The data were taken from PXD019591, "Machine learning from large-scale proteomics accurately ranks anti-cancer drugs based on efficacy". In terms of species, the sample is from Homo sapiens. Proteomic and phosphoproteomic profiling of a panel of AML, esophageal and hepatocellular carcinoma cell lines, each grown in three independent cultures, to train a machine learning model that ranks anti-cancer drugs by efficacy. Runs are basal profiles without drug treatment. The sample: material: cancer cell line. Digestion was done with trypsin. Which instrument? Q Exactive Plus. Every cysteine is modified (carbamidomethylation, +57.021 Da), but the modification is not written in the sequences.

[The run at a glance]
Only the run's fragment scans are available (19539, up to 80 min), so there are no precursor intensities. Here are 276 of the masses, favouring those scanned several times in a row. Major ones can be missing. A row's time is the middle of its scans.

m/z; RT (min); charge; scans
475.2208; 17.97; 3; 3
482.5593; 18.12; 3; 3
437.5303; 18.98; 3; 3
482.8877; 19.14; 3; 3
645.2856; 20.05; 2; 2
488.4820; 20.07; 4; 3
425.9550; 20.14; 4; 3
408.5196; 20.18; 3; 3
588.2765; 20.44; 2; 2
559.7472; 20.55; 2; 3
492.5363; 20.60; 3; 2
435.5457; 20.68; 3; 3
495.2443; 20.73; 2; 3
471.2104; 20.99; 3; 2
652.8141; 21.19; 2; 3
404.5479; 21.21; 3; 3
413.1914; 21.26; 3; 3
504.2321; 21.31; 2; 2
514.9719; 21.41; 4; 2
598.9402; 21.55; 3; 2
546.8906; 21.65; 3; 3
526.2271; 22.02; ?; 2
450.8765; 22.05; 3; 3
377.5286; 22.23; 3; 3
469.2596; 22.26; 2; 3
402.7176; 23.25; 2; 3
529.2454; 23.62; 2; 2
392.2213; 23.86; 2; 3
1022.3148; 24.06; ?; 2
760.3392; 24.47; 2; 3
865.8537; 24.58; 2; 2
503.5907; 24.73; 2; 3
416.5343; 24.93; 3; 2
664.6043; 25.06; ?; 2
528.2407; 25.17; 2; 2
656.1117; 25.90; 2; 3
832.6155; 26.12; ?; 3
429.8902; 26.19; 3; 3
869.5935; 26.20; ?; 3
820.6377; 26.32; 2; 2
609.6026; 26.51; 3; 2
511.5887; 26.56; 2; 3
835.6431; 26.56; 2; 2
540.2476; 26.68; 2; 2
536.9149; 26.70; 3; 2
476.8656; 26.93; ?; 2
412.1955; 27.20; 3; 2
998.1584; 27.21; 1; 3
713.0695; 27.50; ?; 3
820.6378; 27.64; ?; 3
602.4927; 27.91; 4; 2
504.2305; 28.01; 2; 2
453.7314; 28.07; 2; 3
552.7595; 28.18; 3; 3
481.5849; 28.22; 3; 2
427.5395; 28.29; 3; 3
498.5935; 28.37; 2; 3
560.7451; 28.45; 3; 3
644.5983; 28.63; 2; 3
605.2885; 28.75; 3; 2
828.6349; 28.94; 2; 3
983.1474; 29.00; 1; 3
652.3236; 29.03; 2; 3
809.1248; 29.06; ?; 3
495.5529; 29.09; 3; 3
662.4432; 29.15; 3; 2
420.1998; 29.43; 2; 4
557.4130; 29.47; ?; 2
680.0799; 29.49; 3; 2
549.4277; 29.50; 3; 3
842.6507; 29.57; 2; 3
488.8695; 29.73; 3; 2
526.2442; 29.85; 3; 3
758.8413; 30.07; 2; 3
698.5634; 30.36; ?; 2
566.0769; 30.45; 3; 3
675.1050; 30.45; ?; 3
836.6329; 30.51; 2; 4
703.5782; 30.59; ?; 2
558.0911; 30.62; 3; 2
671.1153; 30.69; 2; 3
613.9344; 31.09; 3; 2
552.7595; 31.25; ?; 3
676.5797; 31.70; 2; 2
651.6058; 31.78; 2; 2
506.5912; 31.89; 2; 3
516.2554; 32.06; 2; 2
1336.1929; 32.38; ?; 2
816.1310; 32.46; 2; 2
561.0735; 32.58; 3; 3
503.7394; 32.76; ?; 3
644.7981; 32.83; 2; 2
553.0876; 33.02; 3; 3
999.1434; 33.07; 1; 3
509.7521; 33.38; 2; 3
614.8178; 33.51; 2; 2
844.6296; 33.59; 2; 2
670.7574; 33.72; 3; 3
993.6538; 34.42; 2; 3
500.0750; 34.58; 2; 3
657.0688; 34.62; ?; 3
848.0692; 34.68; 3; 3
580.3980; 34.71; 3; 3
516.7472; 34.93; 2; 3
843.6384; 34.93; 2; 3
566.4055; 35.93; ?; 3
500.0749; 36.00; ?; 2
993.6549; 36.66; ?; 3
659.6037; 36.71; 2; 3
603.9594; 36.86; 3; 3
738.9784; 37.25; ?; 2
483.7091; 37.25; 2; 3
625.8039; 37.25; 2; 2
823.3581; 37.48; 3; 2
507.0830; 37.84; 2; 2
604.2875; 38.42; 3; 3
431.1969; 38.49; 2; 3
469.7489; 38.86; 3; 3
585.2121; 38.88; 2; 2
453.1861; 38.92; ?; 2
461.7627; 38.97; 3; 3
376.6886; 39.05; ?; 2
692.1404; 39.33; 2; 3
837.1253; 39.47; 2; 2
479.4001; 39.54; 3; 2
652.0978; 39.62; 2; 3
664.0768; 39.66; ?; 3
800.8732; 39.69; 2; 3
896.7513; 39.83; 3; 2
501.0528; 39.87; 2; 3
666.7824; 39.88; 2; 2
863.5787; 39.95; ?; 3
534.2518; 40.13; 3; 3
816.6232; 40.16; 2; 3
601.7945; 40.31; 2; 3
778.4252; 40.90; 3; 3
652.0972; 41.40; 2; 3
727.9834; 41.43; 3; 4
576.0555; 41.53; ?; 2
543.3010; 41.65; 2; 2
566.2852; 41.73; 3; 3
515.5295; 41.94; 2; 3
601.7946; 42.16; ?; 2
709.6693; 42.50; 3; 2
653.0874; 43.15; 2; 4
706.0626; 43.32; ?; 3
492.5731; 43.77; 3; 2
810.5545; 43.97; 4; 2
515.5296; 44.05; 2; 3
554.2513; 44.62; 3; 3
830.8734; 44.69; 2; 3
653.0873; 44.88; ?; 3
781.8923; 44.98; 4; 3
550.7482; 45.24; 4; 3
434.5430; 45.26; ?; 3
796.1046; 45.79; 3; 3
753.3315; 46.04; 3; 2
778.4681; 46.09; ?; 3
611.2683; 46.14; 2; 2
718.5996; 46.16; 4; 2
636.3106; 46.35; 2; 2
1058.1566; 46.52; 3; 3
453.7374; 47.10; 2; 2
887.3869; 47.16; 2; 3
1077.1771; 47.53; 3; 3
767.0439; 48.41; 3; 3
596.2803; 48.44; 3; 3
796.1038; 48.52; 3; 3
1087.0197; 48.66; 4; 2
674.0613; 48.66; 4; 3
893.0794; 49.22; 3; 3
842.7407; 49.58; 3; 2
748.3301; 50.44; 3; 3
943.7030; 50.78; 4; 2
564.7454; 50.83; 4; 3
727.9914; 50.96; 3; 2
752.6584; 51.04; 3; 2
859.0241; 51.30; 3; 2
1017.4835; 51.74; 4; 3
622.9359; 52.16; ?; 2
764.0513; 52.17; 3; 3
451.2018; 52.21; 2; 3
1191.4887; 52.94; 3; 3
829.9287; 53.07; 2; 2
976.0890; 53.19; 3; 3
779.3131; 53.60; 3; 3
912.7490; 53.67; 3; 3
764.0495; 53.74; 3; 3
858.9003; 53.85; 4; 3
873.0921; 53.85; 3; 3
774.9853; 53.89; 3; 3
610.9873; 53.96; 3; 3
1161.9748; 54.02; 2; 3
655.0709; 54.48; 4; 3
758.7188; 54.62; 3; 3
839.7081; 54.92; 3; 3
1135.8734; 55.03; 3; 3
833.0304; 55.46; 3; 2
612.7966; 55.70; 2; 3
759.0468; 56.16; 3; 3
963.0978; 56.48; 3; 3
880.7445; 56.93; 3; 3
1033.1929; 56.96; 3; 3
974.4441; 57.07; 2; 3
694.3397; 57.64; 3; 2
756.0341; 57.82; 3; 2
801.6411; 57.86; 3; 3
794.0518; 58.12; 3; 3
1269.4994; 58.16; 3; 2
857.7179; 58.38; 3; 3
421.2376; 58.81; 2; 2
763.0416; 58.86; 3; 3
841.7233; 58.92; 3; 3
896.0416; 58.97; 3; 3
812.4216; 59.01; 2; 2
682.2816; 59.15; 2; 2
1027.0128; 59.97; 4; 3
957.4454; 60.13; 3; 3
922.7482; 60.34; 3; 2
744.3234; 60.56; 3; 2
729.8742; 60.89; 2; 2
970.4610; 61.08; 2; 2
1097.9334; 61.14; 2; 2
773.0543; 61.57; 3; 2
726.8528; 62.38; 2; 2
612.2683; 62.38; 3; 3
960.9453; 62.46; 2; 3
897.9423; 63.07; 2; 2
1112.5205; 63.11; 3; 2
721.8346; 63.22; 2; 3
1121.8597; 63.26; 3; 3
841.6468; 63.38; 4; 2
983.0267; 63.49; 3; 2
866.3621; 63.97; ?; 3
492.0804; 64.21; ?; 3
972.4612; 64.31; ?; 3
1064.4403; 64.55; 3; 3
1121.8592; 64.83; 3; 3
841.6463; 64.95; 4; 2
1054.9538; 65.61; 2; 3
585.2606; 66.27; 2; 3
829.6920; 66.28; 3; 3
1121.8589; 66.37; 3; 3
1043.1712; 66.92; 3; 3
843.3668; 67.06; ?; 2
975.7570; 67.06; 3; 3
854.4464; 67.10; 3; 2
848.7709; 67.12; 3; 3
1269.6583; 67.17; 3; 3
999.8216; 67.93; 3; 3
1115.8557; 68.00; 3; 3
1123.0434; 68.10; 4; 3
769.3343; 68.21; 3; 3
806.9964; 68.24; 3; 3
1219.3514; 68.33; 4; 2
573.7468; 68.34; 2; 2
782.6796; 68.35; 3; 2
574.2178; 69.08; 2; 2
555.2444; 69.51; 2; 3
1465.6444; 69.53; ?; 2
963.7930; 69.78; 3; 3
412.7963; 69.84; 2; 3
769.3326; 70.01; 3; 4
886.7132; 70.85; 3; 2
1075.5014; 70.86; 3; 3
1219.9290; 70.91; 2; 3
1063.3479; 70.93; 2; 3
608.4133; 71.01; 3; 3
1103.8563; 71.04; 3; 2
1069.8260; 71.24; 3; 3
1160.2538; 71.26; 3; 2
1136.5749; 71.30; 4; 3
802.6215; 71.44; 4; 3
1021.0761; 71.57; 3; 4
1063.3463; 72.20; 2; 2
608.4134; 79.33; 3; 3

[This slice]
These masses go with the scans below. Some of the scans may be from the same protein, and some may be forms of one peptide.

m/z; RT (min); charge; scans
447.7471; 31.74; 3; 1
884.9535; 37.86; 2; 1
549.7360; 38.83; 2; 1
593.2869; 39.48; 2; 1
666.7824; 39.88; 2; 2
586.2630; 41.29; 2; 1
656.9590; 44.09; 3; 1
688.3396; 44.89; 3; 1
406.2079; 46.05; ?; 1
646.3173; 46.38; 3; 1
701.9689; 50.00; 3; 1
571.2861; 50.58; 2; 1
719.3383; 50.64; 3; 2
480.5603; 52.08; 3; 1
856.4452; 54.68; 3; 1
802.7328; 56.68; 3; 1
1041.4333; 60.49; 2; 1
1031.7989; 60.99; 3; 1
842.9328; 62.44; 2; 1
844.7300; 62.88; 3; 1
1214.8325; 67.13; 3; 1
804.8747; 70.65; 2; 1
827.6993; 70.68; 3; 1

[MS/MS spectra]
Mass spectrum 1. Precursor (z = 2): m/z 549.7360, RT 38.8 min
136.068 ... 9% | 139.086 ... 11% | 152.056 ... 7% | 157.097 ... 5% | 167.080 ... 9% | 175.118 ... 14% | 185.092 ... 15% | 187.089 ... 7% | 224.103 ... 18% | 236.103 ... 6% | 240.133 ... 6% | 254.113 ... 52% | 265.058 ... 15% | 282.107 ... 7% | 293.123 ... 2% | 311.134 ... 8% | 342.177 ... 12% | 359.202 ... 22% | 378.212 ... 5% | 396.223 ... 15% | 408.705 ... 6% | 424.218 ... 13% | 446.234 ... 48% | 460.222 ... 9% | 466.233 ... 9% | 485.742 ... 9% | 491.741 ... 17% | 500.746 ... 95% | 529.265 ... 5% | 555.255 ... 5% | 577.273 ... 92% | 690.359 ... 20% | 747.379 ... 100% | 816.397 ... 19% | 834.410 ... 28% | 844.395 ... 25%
Top candidate: S[+79.9663]PSGLMSPSR [strong]
Protein: Calmodulin-regulated spectrin-associated protein 3 (CAMSAP3, Q9P1Y5)
Identified fragments:
157.097: PS-CO internal
167.080: b2-H3PO4
175.118: y1
185.092: PS internal
254.113: b3-H3PO4
265.058: b2
311.134: b4-H3PO4
342.177: y3-NH3
359.202: y3
408.705: y8-H2O 2+
424.218: b5-H3PO4
446.234: y4
466.233: y9 2+
500.746: precursor-H3PO4 2+
555.255: b6-H3PO4
577.273: y5
690.359: y6
747.379: y7
816.397: y8-H2O
834.410: y8

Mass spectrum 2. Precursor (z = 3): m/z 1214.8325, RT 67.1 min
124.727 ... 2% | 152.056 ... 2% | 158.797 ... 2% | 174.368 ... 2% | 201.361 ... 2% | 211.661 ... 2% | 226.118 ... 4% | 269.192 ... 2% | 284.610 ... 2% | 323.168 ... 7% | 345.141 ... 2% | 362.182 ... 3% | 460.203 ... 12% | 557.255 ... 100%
Top candidate: not identified

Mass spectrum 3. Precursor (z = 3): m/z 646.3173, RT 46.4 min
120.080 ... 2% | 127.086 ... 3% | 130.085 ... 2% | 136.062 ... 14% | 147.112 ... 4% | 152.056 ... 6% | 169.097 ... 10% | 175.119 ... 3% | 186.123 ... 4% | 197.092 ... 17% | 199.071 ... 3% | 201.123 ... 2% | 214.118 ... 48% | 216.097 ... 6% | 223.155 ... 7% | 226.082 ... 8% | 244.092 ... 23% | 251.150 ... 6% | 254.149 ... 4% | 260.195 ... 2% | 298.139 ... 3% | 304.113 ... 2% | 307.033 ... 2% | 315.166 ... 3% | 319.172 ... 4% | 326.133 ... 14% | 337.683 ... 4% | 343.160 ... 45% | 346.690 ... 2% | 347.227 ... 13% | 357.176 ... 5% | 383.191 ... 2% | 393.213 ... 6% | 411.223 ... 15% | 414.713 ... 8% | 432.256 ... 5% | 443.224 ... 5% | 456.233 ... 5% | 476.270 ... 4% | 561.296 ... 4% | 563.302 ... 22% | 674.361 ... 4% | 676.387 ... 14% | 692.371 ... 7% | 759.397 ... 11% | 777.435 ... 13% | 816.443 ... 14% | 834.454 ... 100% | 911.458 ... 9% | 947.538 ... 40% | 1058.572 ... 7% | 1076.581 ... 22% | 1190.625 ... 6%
Top candidate: HIISATSLSTS[+79.9663]PTELGSR [moderate]; or HIISATS[+79.9663]LSTSPTELGSR [very weak]; or HIIS[+79.9663]ATSLSTSPTELGSR [very weak]
The site of the modification is ambiguous.
Protein: Protein PRRC2B (PRRC2B, Q5JSZ5), if the peptide is right
Identified fragments (best match):
175.119: y1
223.155: a2
251.150: b2
319.172: y3
346.690: b7-H2O 2+
414.713: y8-H3PO4 2+
432.256: y4
561.296: y5
692.371: b7-H2O
759.397: y7

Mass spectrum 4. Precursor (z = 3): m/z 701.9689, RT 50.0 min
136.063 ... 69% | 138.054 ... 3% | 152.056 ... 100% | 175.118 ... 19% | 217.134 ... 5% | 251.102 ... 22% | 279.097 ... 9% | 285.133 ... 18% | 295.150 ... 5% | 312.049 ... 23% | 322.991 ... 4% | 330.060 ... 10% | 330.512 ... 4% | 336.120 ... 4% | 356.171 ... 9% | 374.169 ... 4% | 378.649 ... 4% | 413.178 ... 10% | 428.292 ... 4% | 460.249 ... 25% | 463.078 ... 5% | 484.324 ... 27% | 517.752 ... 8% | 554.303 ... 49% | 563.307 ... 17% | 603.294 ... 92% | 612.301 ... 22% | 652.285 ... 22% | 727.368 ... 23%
Top candidate: FHALSSPQS[+79.9663]PFPST[+79.9663]PTSR [very weak]; or FHALSSPQS[+79.9663]PFPS[+79.9663]TPTSR [very weak]; or FHALSS[+79.9663]PQSPFPST[+79.9663]PTSR [very weak]; or FHALSS[+79.9663]PQSPFPS[+79.9663]TPTSR [very weak]
The site of the modification is ambiguous.
Protein: Signal-induced proliferation-associated 1-like protein 1 (SIPA1L1, O43166), if the peptide is right
Identified fragments (best match):
175.118: y1
285.133: b2
356.171: b3
413.178: y7 2+
460.249: y4
517.752: b10-H3PO4 2+
727.368: y7-H3PO4

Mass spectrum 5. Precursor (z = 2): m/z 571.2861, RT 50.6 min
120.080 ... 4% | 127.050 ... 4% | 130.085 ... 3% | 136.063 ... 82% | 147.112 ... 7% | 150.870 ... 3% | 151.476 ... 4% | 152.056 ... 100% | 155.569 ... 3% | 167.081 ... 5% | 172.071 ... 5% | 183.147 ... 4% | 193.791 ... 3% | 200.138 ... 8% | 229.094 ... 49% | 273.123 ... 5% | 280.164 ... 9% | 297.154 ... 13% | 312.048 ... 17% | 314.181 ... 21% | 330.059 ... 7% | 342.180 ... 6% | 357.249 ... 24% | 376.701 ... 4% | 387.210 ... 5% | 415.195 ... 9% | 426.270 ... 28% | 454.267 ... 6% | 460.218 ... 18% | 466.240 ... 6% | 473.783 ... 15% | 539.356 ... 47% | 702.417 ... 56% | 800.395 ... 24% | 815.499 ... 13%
Top candidate: GGNIYIS[+79.9663]PLK [weak]
Protein: Retinoblastoma-associated protein (RB1, P06400), if the peptide is right
Identified fragments:
130.085: y1-NH3
147.112: y1
172.071: GN internal
229.094: b3
314.181: a4
342.180: b4
357.249: y3
426.270: y4-H3PO4
539.356: y5-H3PO4
702.417: y6-H3PO4
800.395: y6
815.499: y7-H3PO4

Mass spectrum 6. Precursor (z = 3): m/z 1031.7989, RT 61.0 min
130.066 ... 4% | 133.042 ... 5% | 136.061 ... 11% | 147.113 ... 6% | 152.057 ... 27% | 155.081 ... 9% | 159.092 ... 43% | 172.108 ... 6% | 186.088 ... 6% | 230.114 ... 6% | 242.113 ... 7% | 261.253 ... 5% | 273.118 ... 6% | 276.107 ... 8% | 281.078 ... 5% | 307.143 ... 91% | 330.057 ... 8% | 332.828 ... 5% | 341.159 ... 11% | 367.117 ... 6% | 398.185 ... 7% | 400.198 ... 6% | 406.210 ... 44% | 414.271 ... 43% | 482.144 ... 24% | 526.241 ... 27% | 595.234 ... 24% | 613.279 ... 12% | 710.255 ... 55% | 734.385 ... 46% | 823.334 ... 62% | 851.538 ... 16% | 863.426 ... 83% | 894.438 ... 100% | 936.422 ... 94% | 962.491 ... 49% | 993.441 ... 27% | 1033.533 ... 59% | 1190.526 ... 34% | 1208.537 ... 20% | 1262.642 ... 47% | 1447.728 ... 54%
Top candidate: S[+79.9663]CHDLDLLGQSPGWGQTQAVETNIVCK [very strong]
Protein: SH3 domain-binding protein 4 (SH3BP4, Q9P0V3)
Identified fragments:
133.042: imm(C(cam))
147.113: y1
155.081: PG internal
159.092: imm(W)
186.088: GQ internal
230.114: QT internal
242.113: SPG internal
273.118: GQS internal
307.143: y2
341.159: PGW internal
367.117: b3-H3PO4
406.210: y3
482.144: b4-H3PO4
526.241: PGWGQ internal
595.234: b5-H3PO4
710.255: b6-H3PO4
734.385: y6
823.334: b7-H3PO4
863.426: y7
894.438: y16 2+
936.422: b8-H3PO4
962.491: y8
993.441: b9-H3PO4
1033.533: y9
1208.537: b11-H3PO4
1262.642: y11
1447.728: y13

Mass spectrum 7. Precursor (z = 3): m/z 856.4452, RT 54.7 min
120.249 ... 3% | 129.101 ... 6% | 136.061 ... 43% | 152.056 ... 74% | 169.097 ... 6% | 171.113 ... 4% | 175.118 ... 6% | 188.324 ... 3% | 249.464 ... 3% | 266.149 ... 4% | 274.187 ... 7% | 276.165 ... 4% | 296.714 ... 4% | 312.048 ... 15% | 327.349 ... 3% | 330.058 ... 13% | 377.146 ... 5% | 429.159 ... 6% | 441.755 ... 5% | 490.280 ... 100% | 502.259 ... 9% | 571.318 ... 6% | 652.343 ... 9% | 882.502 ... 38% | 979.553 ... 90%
Top candidate: LS[+79.9663]PSLNSRPSPISATPPALVPETR [very weak]; or LSPSLNSRPS[+79.9663]PISATPPALVPETR [very weak]; or LSPS[+79.9663]LNSRPSPISATPPALVPETR [very weak]
The site of the modification is ambiguous.
Protein: F-box only protein 42 (FBXO42, Q6P3S6), if the peptide is right
Identified fragments (best match):
169.097: PA internal
175.118: y1
266.149: PPA internal
276.165: y2
441.755: y8 2+
490.280: y9 2+
502.259: y4
882.502: y8
979.553: y9

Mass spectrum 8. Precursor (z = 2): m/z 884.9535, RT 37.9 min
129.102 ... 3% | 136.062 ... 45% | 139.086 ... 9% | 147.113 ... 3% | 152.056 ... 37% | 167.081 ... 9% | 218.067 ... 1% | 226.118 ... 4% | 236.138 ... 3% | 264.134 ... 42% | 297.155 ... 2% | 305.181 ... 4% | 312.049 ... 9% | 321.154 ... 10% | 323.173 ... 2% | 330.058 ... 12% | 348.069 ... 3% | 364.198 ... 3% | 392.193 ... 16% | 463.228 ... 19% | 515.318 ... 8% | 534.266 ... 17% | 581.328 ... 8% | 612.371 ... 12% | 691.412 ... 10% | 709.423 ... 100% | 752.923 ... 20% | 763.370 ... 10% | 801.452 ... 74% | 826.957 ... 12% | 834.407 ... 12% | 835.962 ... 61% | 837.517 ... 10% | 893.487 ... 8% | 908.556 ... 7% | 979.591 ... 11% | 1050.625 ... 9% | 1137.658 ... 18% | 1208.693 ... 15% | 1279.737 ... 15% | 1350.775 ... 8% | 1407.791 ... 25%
Top candidate: S[+79.9663]PPGAAASAAAKPPPLSAK [very strong]
Protein: Interferon regulatory factor 2-binding protein 2 (IRF2BP2, Q7Z5L9)
Identified fragments:
129.102: y1-H2O
147.113: y1
167.081: b2-H3PO4
226.118: PGA internal
264.134: b3-H3PO4
297.155: PGAA internal
305.181: y3
321.154: b4-H3PO4
323.173: PPGA internal
392.193: b5-H3PO4
463.228: b6-H3PO4
515.318: y5
534.266: b7-H3PO4
612.371: y6
691.412: y7-H2O
709.423: y7
752.923: y17 2+
763.370: b10-H3PO4
801.452: y18 2+
834.407: b11-H3PO4
835.962: precursor-H3PO4 2+
837.517: y8
908.556: y9
979.591: y10
1050.625: y11
1137.658: y12
1208.693: y13
1279.737: y14
1350.775: y15
1407.791: y16

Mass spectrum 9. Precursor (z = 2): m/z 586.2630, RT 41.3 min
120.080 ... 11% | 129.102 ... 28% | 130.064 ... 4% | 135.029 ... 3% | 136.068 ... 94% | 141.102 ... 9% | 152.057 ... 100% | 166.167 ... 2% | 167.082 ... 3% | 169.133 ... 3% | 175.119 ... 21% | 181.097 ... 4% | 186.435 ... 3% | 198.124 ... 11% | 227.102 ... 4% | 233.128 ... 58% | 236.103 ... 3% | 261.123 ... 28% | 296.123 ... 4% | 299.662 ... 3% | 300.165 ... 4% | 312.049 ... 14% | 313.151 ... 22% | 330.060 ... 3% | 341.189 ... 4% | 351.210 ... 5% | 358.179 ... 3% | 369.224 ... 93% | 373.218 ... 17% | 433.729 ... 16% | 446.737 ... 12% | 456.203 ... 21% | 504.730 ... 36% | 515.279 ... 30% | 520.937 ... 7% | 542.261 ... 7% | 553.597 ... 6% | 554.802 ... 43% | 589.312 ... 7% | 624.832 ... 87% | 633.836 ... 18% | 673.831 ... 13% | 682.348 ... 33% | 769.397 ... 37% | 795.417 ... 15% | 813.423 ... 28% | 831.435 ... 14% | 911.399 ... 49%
Top candidate: YPPYTT[+79.9663]PPR [weak]; or YPPYT[+79.9663]TPPR [very weak]; or YPPY[+79.9663]TTPPR [very weak]
The site of the modification is ambiguous.
Protein: Kinesin-like protein KIF1C (KIF1C, O43896)
Identified fragments (best match):
175.119: y1
233.128: a2
261.123: b2
351.210: y3-H2O
358.179: b3
369.224: y3
456.203: y7 2+
504.730: y8 2+
813.423: y7-H3PO4
911.399: y7

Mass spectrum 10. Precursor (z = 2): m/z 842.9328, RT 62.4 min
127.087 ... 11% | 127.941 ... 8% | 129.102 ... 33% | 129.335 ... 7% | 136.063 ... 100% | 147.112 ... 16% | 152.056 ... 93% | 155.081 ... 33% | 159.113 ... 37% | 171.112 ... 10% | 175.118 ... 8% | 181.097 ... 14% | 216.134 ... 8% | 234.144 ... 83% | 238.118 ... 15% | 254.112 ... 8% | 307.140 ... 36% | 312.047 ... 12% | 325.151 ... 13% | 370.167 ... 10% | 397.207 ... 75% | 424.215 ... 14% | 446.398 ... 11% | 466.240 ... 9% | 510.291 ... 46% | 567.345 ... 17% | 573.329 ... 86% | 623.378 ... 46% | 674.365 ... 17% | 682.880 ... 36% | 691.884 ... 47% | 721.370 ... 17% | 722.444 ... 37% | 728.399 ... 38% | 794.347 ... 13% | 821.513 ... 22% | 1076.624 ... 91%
Top candidate: SVGPTS[+79.9663]PSAVVLLYSK [strong]
Protein: Dihydroxyacetone phosphate acyltransferase (GNPAT, O15228)
Identified fragments:
127.087: GP-CO internal
129.102: y1-H2O
147.112: y1
155.081: GP internal
159.113: a2
171.112: AV internal
216.134: a3
234.144: y2
397.207: y3
424.215: b5-H2O
510.291: y4
567.345: PSAVVL internal
573.329: y11-H3PO4 2+
623.378: y5
721.370: y13 2+
722.444: y6
821.513: y7
1076.624: y10

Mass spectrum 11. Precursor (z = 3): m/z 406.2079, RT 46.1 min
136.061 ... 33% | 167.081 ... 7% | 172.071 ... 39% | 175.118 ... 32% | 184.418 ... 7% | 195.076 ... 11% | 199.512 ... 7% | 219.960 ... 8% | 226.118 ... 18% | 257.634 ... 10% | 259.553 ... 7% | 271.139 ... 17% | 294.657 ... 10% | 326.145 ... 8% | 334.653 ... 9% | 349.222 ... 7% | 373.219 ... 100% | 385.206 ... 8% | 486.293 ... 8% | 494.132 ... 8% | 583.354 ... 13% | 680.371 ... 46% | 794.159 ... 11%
Top candidate: GNVVPS[+79.9663]PLPTR [very strong]
Protein: Calcium-regulated heat-stable protein 1 (CARHSP1, Q9Y2V2)
Identified fragments:
172.071: b2
175.118: y1
271.139: b3
373.219: y3
583.354: y5

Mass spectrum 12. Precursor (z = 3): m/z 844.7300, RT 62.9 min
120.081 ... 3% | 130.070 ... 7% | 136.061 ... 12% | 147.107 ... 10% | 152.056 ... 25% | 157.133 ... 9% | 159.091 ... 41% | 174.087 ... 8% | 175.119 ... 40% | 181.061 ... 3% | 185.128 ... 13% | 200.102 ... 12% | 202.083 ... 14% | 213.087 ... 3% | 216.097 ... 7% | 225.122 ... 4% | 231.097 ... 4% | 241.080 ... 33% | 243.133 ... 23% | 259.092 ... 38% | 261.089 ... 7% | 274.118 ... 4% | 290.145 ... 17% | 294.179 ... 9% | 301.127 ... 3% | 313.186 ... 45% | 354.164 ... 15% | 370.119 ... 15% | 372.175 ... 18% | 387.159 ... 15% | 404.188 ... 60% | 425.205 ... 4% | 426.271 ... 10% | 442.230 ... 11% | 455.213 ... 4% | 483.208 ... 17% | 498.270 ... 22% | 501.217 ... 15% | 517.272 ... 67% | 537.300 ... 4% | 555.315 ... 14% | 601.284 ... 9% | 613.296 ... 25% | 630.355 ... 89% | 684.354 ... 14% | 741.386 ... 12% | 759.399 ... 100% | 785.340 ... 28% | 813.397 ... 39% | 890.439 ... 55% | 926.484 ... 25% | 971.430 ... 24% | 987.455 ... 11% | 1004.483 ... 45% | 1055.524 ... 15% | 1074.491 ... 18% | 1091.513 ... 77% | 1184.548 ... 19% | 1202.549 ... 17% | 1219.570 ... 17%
Top candidate: IAQLEEELEEEQSNMELLNDR [very strong]
Protein: Myosin-10 (MYH10, P35580)
Identified fragments:
157.133: a2
174.087: SN-CO internal
175.119: y1
185.128: b2
200.102: AQ internal
202.083: SN internal
216.097: QS internal
225.122: LE-H2O internal
231.097: EE-CO internal
241.080: EE-H2O internal
243.133: LE internal
259.092: EE internal
261.089: ME internal
290.145: y2
313.186: b3
354.164: LEE-H2O internal
372.175: LEE internal
387.159: y3-NH3
404.188: y3
426.271: b4
442.230: AQLE internal
501.217: LEEE internal
517.272: y4
537.300: b5-H2O
555.315: b5
601.284: y10-H2O 2+
630.355: y5
684.354: b6
741.386: y6-H2O
759.399: y6
813.397: b7
890.439: y7
926.484: b8
987.455: y8-NH3
1004.483: y8
1055.524: b9
1074.491: y9-NH3
1091.513: y9
1202.549: y10-NH3
1219.570: y10

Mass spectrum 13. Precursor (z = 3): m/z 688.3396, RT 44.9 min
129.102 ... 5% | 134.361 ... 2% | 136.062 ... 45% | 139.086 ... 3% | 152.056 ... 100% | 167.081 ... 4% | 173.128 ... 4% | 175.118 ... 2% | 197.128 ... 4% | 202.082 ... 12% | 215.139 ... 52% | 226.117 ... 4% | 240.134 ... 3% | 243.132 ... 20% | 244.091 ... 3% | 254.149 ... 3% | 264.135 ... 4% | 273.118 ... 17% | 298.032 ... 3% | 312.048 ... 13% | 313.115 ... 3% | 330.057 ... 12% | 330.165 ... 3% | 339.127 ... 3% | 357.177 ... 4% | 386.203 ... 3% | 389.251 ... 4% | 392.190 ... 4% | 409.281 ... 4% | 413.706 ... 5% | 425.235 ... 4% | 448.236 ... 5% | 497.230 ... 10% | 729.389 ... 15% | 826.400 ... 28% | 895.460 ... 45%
Top candidate: LENSALLTVEPS[+79.9663]PQDKNK [strong]
Protein: Tumor necrosis factor receptor superfamily member 21 (TNFRSF21, O75509)
Identified fragments:
129.102: y1-H2O
215.139: a2
243.132: b2
273.118: NSA internal
330.165: TVE internal
357.177: b3
386.203: NSAL internal
389.251: y3
448.236: y8-H3PO4 2+
729.389: y6
895.460: y8-H3PO4

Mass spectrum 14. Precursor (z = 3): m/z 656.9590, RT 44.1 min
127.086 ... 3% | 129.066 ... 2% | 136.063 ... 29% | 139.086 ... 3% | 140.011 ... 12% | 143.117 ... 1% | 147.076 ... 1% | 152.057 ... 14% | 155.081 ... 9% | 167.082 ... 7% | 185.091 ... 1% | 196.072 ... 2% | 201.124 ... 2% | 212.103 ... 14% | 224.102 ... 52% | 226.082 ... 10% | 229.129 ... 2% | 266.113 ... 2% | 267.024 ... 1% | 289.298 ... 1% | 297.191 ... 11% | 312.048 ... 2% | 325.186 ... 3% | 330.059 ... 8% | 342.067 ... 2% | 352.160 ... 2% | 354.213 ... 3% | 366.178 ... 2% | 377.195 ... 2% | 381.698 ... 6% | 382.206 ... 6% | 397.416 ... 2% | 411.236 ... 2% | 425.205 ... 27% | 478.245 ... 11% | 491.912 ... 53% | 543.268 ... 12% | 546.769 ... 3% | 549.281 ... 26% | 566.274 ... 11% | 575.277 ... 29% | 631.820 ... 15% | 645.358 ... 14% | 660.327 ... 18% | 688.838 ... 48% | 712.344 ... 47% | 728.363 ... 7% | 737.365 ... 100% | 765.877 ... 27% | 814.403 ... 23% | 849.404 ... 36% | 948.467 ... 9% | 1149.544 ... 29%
Top candidate: SSS[+79.9663]PGPGGLGGSVHYATMAR [weak]; or SS[+79.9663]SPGPGGLGGSVHYATMAR [very weak]; or S[+79.9663]SSPGPGGLGGSVHYATMAR [very weak]
The site of the modification is ambiguous.
Protein: Dedicator of cytokinesis protein 7 (DOCK7, Q96N67)
Identified fragments (best match):
127.086: PG-CO internal
147.076: a2
155.081: PG internal
212.103: GPG internal
229.129: y2-NH3
325.186: PGGL internal
342.067: b3
366.178: PGPGG internal
377.195: y3
382.206: PGGLG internal
425.205: y7 2+
478.245: y4
543.268: y17 3+
546.769: y10 2+
549.281: y5
566.274: y11-H2O 2+
575.277: y11 2+
631.820: y12 2+
660.327: y13 2+
688.838: y14 2+
712.344: y6
728.363: y15-H2O 2+
737.365: y15 2+
765.877: y16 2+
814.403: y17 2+
849.404: y7
948.467: y8
1149.544: y11

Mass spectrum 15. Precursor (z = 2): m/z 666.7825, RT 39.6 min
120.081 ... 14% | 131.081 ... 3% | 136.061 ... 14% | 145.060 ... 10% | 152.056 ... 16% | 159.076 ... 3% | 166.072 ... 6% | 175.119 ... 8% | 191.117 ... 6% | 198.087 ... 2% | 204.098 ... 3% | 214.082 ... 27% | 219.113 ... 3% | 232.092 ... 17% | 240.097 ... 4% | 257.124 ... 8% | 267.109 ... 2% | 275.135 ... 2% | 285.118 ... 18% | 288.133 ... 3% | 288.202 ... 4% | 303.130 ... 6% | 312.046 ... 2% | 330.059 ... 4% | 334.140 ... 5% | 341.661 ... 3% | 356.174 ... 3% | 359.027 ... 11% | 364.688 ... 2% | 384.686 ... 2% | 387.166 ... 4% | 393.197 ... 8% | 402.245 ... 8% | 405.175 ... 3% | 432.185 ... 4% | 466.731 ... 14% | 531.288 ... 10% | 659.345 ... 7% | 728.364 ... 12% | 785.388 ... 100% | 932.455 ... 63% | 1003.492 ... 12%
Top candidate: SGSAFGS[+79.9663]QENLR [very strong]
Protein: Dedicator of cytokinesis protein 7 (DOCK7, Q96N67)
Identified fragments:
120.081: imm(F)
131.081: SA-CO internal
145.060: b2
159.076: SA internal
175.119: y1
191.117: AF-CO internal
204.098: a3
214.082: b3-H2O
219.113: AF internal
232.092: b3
275.135: a4
285.118: b4-H2O
288.202: y2
303.130: b4
364.688: y6-H3PO4 2+
393.197: y7-H3PO4 2+
402.245: y3
432.185: b5-H2O
466.731: y8-H3PO4 2+
531.288: y4
659.345: y5
728.364: y6-H3PO4
785.388: y7-H3PO4
932.455: y8-H3PO4
1003.492: y9-H3PO4

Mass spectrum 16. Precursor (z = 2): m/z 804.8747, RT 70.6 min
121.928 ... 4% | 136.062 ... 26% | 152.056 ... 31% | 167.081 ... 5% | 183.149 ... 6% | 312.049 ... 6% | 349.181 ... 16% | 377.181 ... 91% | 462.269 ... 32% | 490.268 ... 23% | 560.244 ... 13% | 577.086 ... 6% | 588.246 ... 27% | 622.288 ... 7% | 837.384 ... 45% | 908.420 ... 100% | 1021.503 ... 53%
Top candidate: [-17.0265]-QVS[+79.9663]PLLASQSWSSR [strong]
Protein: Meiosis regulator and mRNA stability factor 1 (MARF1, Q9Y4F3)
Identified fragments:
349.181: y3
377.181: b4-H3PO4
490.268: b5-H3PO4
560.244: a5
588.246: b5
622.288: y5
837.384: y7
908.420: y8
1021.503: y9

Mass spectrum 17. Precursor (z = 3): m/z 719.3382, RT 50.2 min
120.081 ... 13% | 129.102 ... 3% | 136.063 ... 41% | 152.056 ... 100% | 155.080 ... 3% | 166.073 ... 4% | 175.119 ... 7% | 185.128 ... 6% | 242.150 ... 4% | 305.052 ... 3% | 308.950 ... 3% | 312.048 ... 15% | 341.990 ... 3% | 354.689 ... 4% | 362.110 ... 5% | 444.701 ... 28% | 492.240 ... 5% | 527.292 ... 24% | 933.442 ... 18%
Top candidate: ALAAEAEAAAQAAEPPS[+79.9663]PPASR [weak]
Protein: Protein Shroom1 (SHROOM1, Q2M3G4), if the peptide is right
Identified fragments:
175.119: y1
185.128: b2
362.110: PPS[+79.9663] internal
444.701: y8 2+
527.292: b6

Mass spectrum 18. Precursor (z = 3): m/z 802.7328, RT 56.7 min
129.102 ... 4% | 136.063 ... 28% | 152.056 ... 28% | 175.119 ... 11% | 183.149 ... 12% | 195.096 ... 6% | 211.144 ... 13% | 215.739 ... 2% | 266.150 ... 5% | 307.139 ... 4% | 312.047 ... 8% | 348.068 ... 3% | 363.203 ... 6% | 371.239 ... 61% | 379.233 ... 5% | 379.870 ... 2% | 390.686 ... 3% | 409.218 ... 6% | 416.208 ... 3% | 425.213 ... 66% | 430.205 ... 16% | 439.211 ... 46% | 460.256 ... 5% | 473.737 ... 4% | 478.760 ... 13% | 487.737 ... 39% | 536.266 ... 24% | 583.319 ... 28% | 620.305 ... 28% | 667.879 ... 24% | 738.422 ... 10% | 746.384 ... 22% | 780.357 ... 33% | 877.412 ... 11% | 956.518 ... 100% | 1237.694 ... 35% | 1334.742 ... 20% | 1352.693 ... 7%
Top candidate: HGLTSGSAS[+79.9663]PPPPALPLYPDPVR [moderate]; or HGLTSGS[+79.9663]ASPPPPALPLYPDPVR [very weak]; or HGLTS[+79.9663]GSASPPPPALPLYPDPVR [very weak]
The site of the modification is ambiguous.
Protein: Zinc finger protein 592 (ZNF592, Q92610)
Identified fragments (best match):
175.119: y1
183.149: LP-CO internal
211.144: LP internal
266.150: PPA internal
363.203: PPPA internal
371.239: y3
379.233: PPAL internal
390.686: b9-H3PO4 2+
409.218: b4
439.211: b10-H3PO4 2+
460.256: PPPPA internal
478.760: y8 2+
487.737: b11-H3PO4 2+
536.266: b12-H3PO4 2+
583.319: y5
620.305: b14-H3PO4 2+
667.879: y12 2+
746.384: y6
780.357: b9-H3PO4
877.412: b10-H3PO4
956.518: y8
1237.694: y11
1334.742: y12
1352.693: b15-H3PO4

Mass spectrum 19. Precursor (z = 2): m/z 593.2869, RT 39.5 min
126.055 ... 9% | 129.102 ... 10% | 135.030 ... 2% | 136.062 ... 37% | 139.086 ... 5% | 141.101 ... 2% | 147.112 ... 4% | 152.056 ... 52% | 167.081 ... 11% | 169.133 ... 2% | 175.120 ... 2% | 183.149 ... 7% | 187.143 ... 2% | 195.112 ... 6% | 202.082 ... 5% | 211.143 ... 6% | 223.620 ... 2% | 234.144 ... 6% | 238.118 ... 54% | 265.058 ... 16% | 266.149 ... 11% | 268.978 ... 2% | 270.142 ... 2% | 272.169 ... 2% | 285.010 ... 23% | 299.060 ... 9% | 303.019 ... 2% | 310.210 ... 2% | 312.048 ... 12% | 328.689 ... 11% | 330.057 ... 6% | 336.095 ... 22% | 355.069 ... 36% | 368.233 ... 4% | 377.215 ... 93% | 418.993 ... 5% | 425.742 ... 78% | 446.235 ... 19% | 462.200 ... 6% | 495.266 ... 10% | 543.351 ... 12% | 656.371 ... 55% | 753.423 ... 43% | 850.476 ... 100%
Top candidate: S[+79.9663]PAPPPLPSSR [very strong]
Protein: BAR/IMD domain-containing adapter protein 2-like 2 (BAIAP2L2, Q6UXY1)
Identified fragments:
167.081: b2-H3PO4
175.120: y1
183.149: PL-CO internal
195.112: PP internal
211.143: PL internal
238.118: b3-H3PO4
265.058: b2
266.149: PAP internal
328.689: y6 2+
336.095: b3
377.215: y7 2+
425.742: y8 2+
446.235: y4
656.371: y6
753.423: y7
850.476: y8

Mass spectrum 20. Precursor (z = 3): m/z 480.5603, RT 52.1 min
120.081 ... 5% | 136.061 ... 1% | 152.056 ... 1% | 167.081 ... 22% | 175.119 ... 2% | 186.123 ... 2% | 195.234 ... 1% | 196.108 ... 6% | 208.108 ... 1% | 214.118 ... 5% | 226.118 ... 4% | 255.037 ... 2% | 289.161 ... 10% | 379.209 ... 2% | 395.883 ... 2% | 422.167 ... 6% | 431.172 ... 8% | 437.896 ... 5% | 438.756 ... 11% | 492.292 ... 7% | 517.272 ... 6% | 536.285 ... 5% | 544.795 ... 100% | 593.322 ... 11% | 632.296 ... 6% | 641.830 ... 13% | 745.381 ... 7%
Top candidate: SS[+79.9663]PPDRIDIFGR [moderate]; or S[+79.9663]SPPDRIDIFGR [very weak]
The site of the modification is ambiguous.
Protein: Arginine and glutamate-rich protein 1 (ARGLU1, Q9NWB6)
Identified fragments (best match):
120.081: imm(F)
175.119: y1
255.037: b2
379.209: y3
395.883: y10 3+
438.756: y7 2+
492.292: y4
536.285: y9-NH3 2+
544.795: y9 2+
593.322: y10 2+

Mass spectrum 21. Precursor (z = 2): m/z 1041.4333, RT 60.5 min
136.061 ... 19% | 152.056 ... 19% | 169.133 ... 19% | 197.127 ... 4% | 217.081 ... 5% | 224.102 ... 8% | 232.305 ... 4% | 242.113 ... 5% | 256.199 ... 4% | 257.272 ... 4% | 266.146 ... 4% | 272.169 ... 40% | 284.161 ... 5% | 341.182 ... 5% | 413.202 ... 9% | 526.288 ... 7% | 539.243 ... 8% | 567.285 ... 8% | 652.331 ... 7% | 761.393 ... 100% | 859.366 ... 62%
Top candidate: GSPVS[+79.9663]EIGWETPPPES[+79.9663]PR [weak]; or GSPVSEIGWET[+79.9663]PPPES[+79.9663]PR [weak]; or GS[+79.9663]PVSEIGWETPPPES[+79.9663]PR [very weak]
The site of the modification is ambiguous.
Protein: Beta-1-syntrophin (SNTB1, Q13884)
Identified fragments (best match):
169.133: PV-CO internal
197.127: PV internal
224.102: b3-H2O
242.113: b3
272.169: y2
284.161: SPV internal
341.182: b4
539.243: b6-H3PO4
567.285: y5-H3PO4
652.331: b7-H3PO4
761.393: y7-H3PO4
859.366: y7

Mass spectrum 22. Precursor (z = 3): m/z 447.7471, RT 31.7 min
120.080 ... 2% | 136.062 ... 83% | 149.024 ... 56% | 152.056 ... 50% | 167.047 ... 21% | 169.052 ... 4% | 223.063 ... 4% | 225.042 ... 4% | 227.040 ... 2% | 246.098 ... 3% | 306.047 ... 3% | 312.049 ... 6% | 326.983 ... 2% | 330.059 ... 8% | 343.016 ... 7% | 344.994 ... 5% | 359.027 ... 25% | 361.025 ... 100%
Top candidate: no reliable match

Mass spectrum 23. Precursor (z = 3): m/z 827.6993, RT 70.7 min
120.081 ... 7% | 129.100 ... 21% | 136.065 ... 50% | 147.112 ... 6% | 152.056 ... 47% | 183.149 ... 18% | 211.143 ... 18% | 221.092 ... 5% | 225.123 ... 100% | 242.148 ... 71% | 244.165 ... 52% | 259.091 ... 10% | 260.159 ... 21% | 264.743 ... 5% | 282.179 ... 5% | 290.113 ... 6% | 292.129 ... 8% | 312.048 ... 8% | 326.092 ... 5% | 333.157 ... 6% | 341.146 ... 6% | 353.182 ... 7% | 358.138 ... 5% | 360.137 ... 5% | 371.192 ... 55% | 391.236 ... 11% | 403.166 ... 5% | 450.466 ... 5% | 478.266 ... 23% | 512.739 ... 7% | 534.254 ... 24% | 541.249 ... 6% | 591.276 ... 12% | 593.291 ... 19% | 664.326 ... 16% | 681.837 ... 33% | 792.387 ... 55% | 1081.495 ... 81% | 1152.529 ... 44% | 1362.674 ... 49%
Top candidate: [+42.0106]-SLQYGAEETPLAGS[+79.9663]YGAADSFPK [very strong]
Protein: Ras-related GTP-binding protein C (RRAGC, Q9HB90)
Identified fragments:
120.081: imm(F)
147.112: y1
183.149: PL-CO internal
211.143: PL internal
221.092: YG internal
225.123: b2-H2O
242.148: LQ internal
244.165: y2
259.091: EE internal
282.179: PLA internal
292.129: QY internal
353.182: b3-H2O
360.137: EET internal
371.192: b3
391.236: y3
478.266: y4
512.739: y10-H3PO4 2+
534.254: b4
541.249: y11-H3PO4 2+
591.276: b5
593.291: y5
664.326: y6
681.837: y14-H3PO4 2+
792.387: y8
1081.495: y11-H3PO4
1152.529: y12-H3PO4
1362.674: y14-H3PO4

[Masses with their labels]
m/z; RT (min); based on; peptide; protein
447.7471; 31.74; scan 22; unlabelled; -
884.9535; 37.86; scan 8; S[+79.9663]PPGAAASAAAKPPPLSAK; IRF2BP2
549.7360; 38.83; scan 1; S[+79.9663]PSGLMSPSR; CAMSAP3
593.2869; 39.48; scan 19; S[+79.9663]PAPPPLPSSR; BAIAP2L2
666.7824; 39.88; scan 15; SGSAFGS[+79.9663]QENLR; DOCK7
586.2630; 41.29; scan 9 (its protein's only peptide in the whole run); YPPYTT[+79.9663]PPR (site uncertain); KIF1C (rests on one peptide)
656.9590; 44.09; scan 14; SSS[+79.9663]PGPGGLGGSVHYATMAR (site uncertain); DOCK7
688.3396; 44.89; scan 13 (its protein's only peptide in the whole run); LENSALLTVEPS[+79.9663]PQDKNK; TNFRSF21 (rests on one peptide)
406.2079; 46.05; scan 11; GNVVPS[+79.9663]PLPTR; CARHSP1
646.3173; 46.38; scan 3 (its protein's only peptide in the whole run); HIISATSLSTS[+79.9663]PTELGSR (uncertain); PRRC2B, if the peptide is right (rests on one peptide)
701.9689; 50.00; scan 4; FHALSSPQS[+79.9663]PFPST[+79.9663]PTSR (only a guess); SIPA1L1, if the peptide is right
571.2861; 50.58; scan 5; GGNIYIS[+79.9663]PLK (uncertain); RB1, if the peptide is right
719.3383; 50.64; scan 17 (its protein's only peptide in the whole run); ALAAEAEAAAQAAEPPS[+79.9663]PPASR (uncertain); SHROOM1, if the peptide is right (rests on one peptide)
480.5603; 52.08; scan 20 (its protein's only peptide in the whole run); SS[+79.9663]PPDRIDIFGR (site uncertain); ARGLU1 (rests on one peptide)
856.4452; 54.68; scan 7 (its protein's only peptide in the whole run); LS[+79.9663]PSLNSRPSPISATPPALVPETR (only a guess); FBXO42, if the peptide is right (rests on one peptide)
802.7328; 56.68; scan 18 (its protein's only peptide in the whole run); HGLTSGSAS[+79.9663]PPPPALPLYPDPVR (site uncertain); ZNF592 (rests on one peptide)
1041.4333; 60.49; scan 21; GSPVS[+79.9663]EIGWETPPPES[+79.9663]PR (site uncertain); SNTB1
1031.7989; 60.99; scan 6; S[+79.9663]CHDLDLLGQSPGWGQTQAVETNIVCK; SH3BP4
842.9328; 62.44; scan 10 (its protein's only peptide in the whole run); SVGPTS[+79.9663]PSAVVLLYSK; GNPAT (rests on one peptide)
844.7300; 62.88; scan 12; IAQLEEELEEEQSNMELLNDR; MYH10
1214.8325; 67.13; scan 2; unlabelled; -
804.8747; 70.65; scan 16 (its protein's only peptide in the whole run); [-17.0265]-QVS[+79.9663]PLLASQSWSSR; MARF1 (rests on one peptide)
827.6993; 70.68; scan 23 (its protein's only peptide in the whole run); [+42.0106]-SLQYGAEETPLAGS[+79.9663]YGAADSFPK; RRAGC (rests on one peptide)

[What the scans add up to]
- Scans 14 and 15: 2 peptides of Dedicator of cytokinesis protein 7 (DOCK7, Q96N67). These scans cover residues 862-881 and 1432-1443 of its 2140 residues.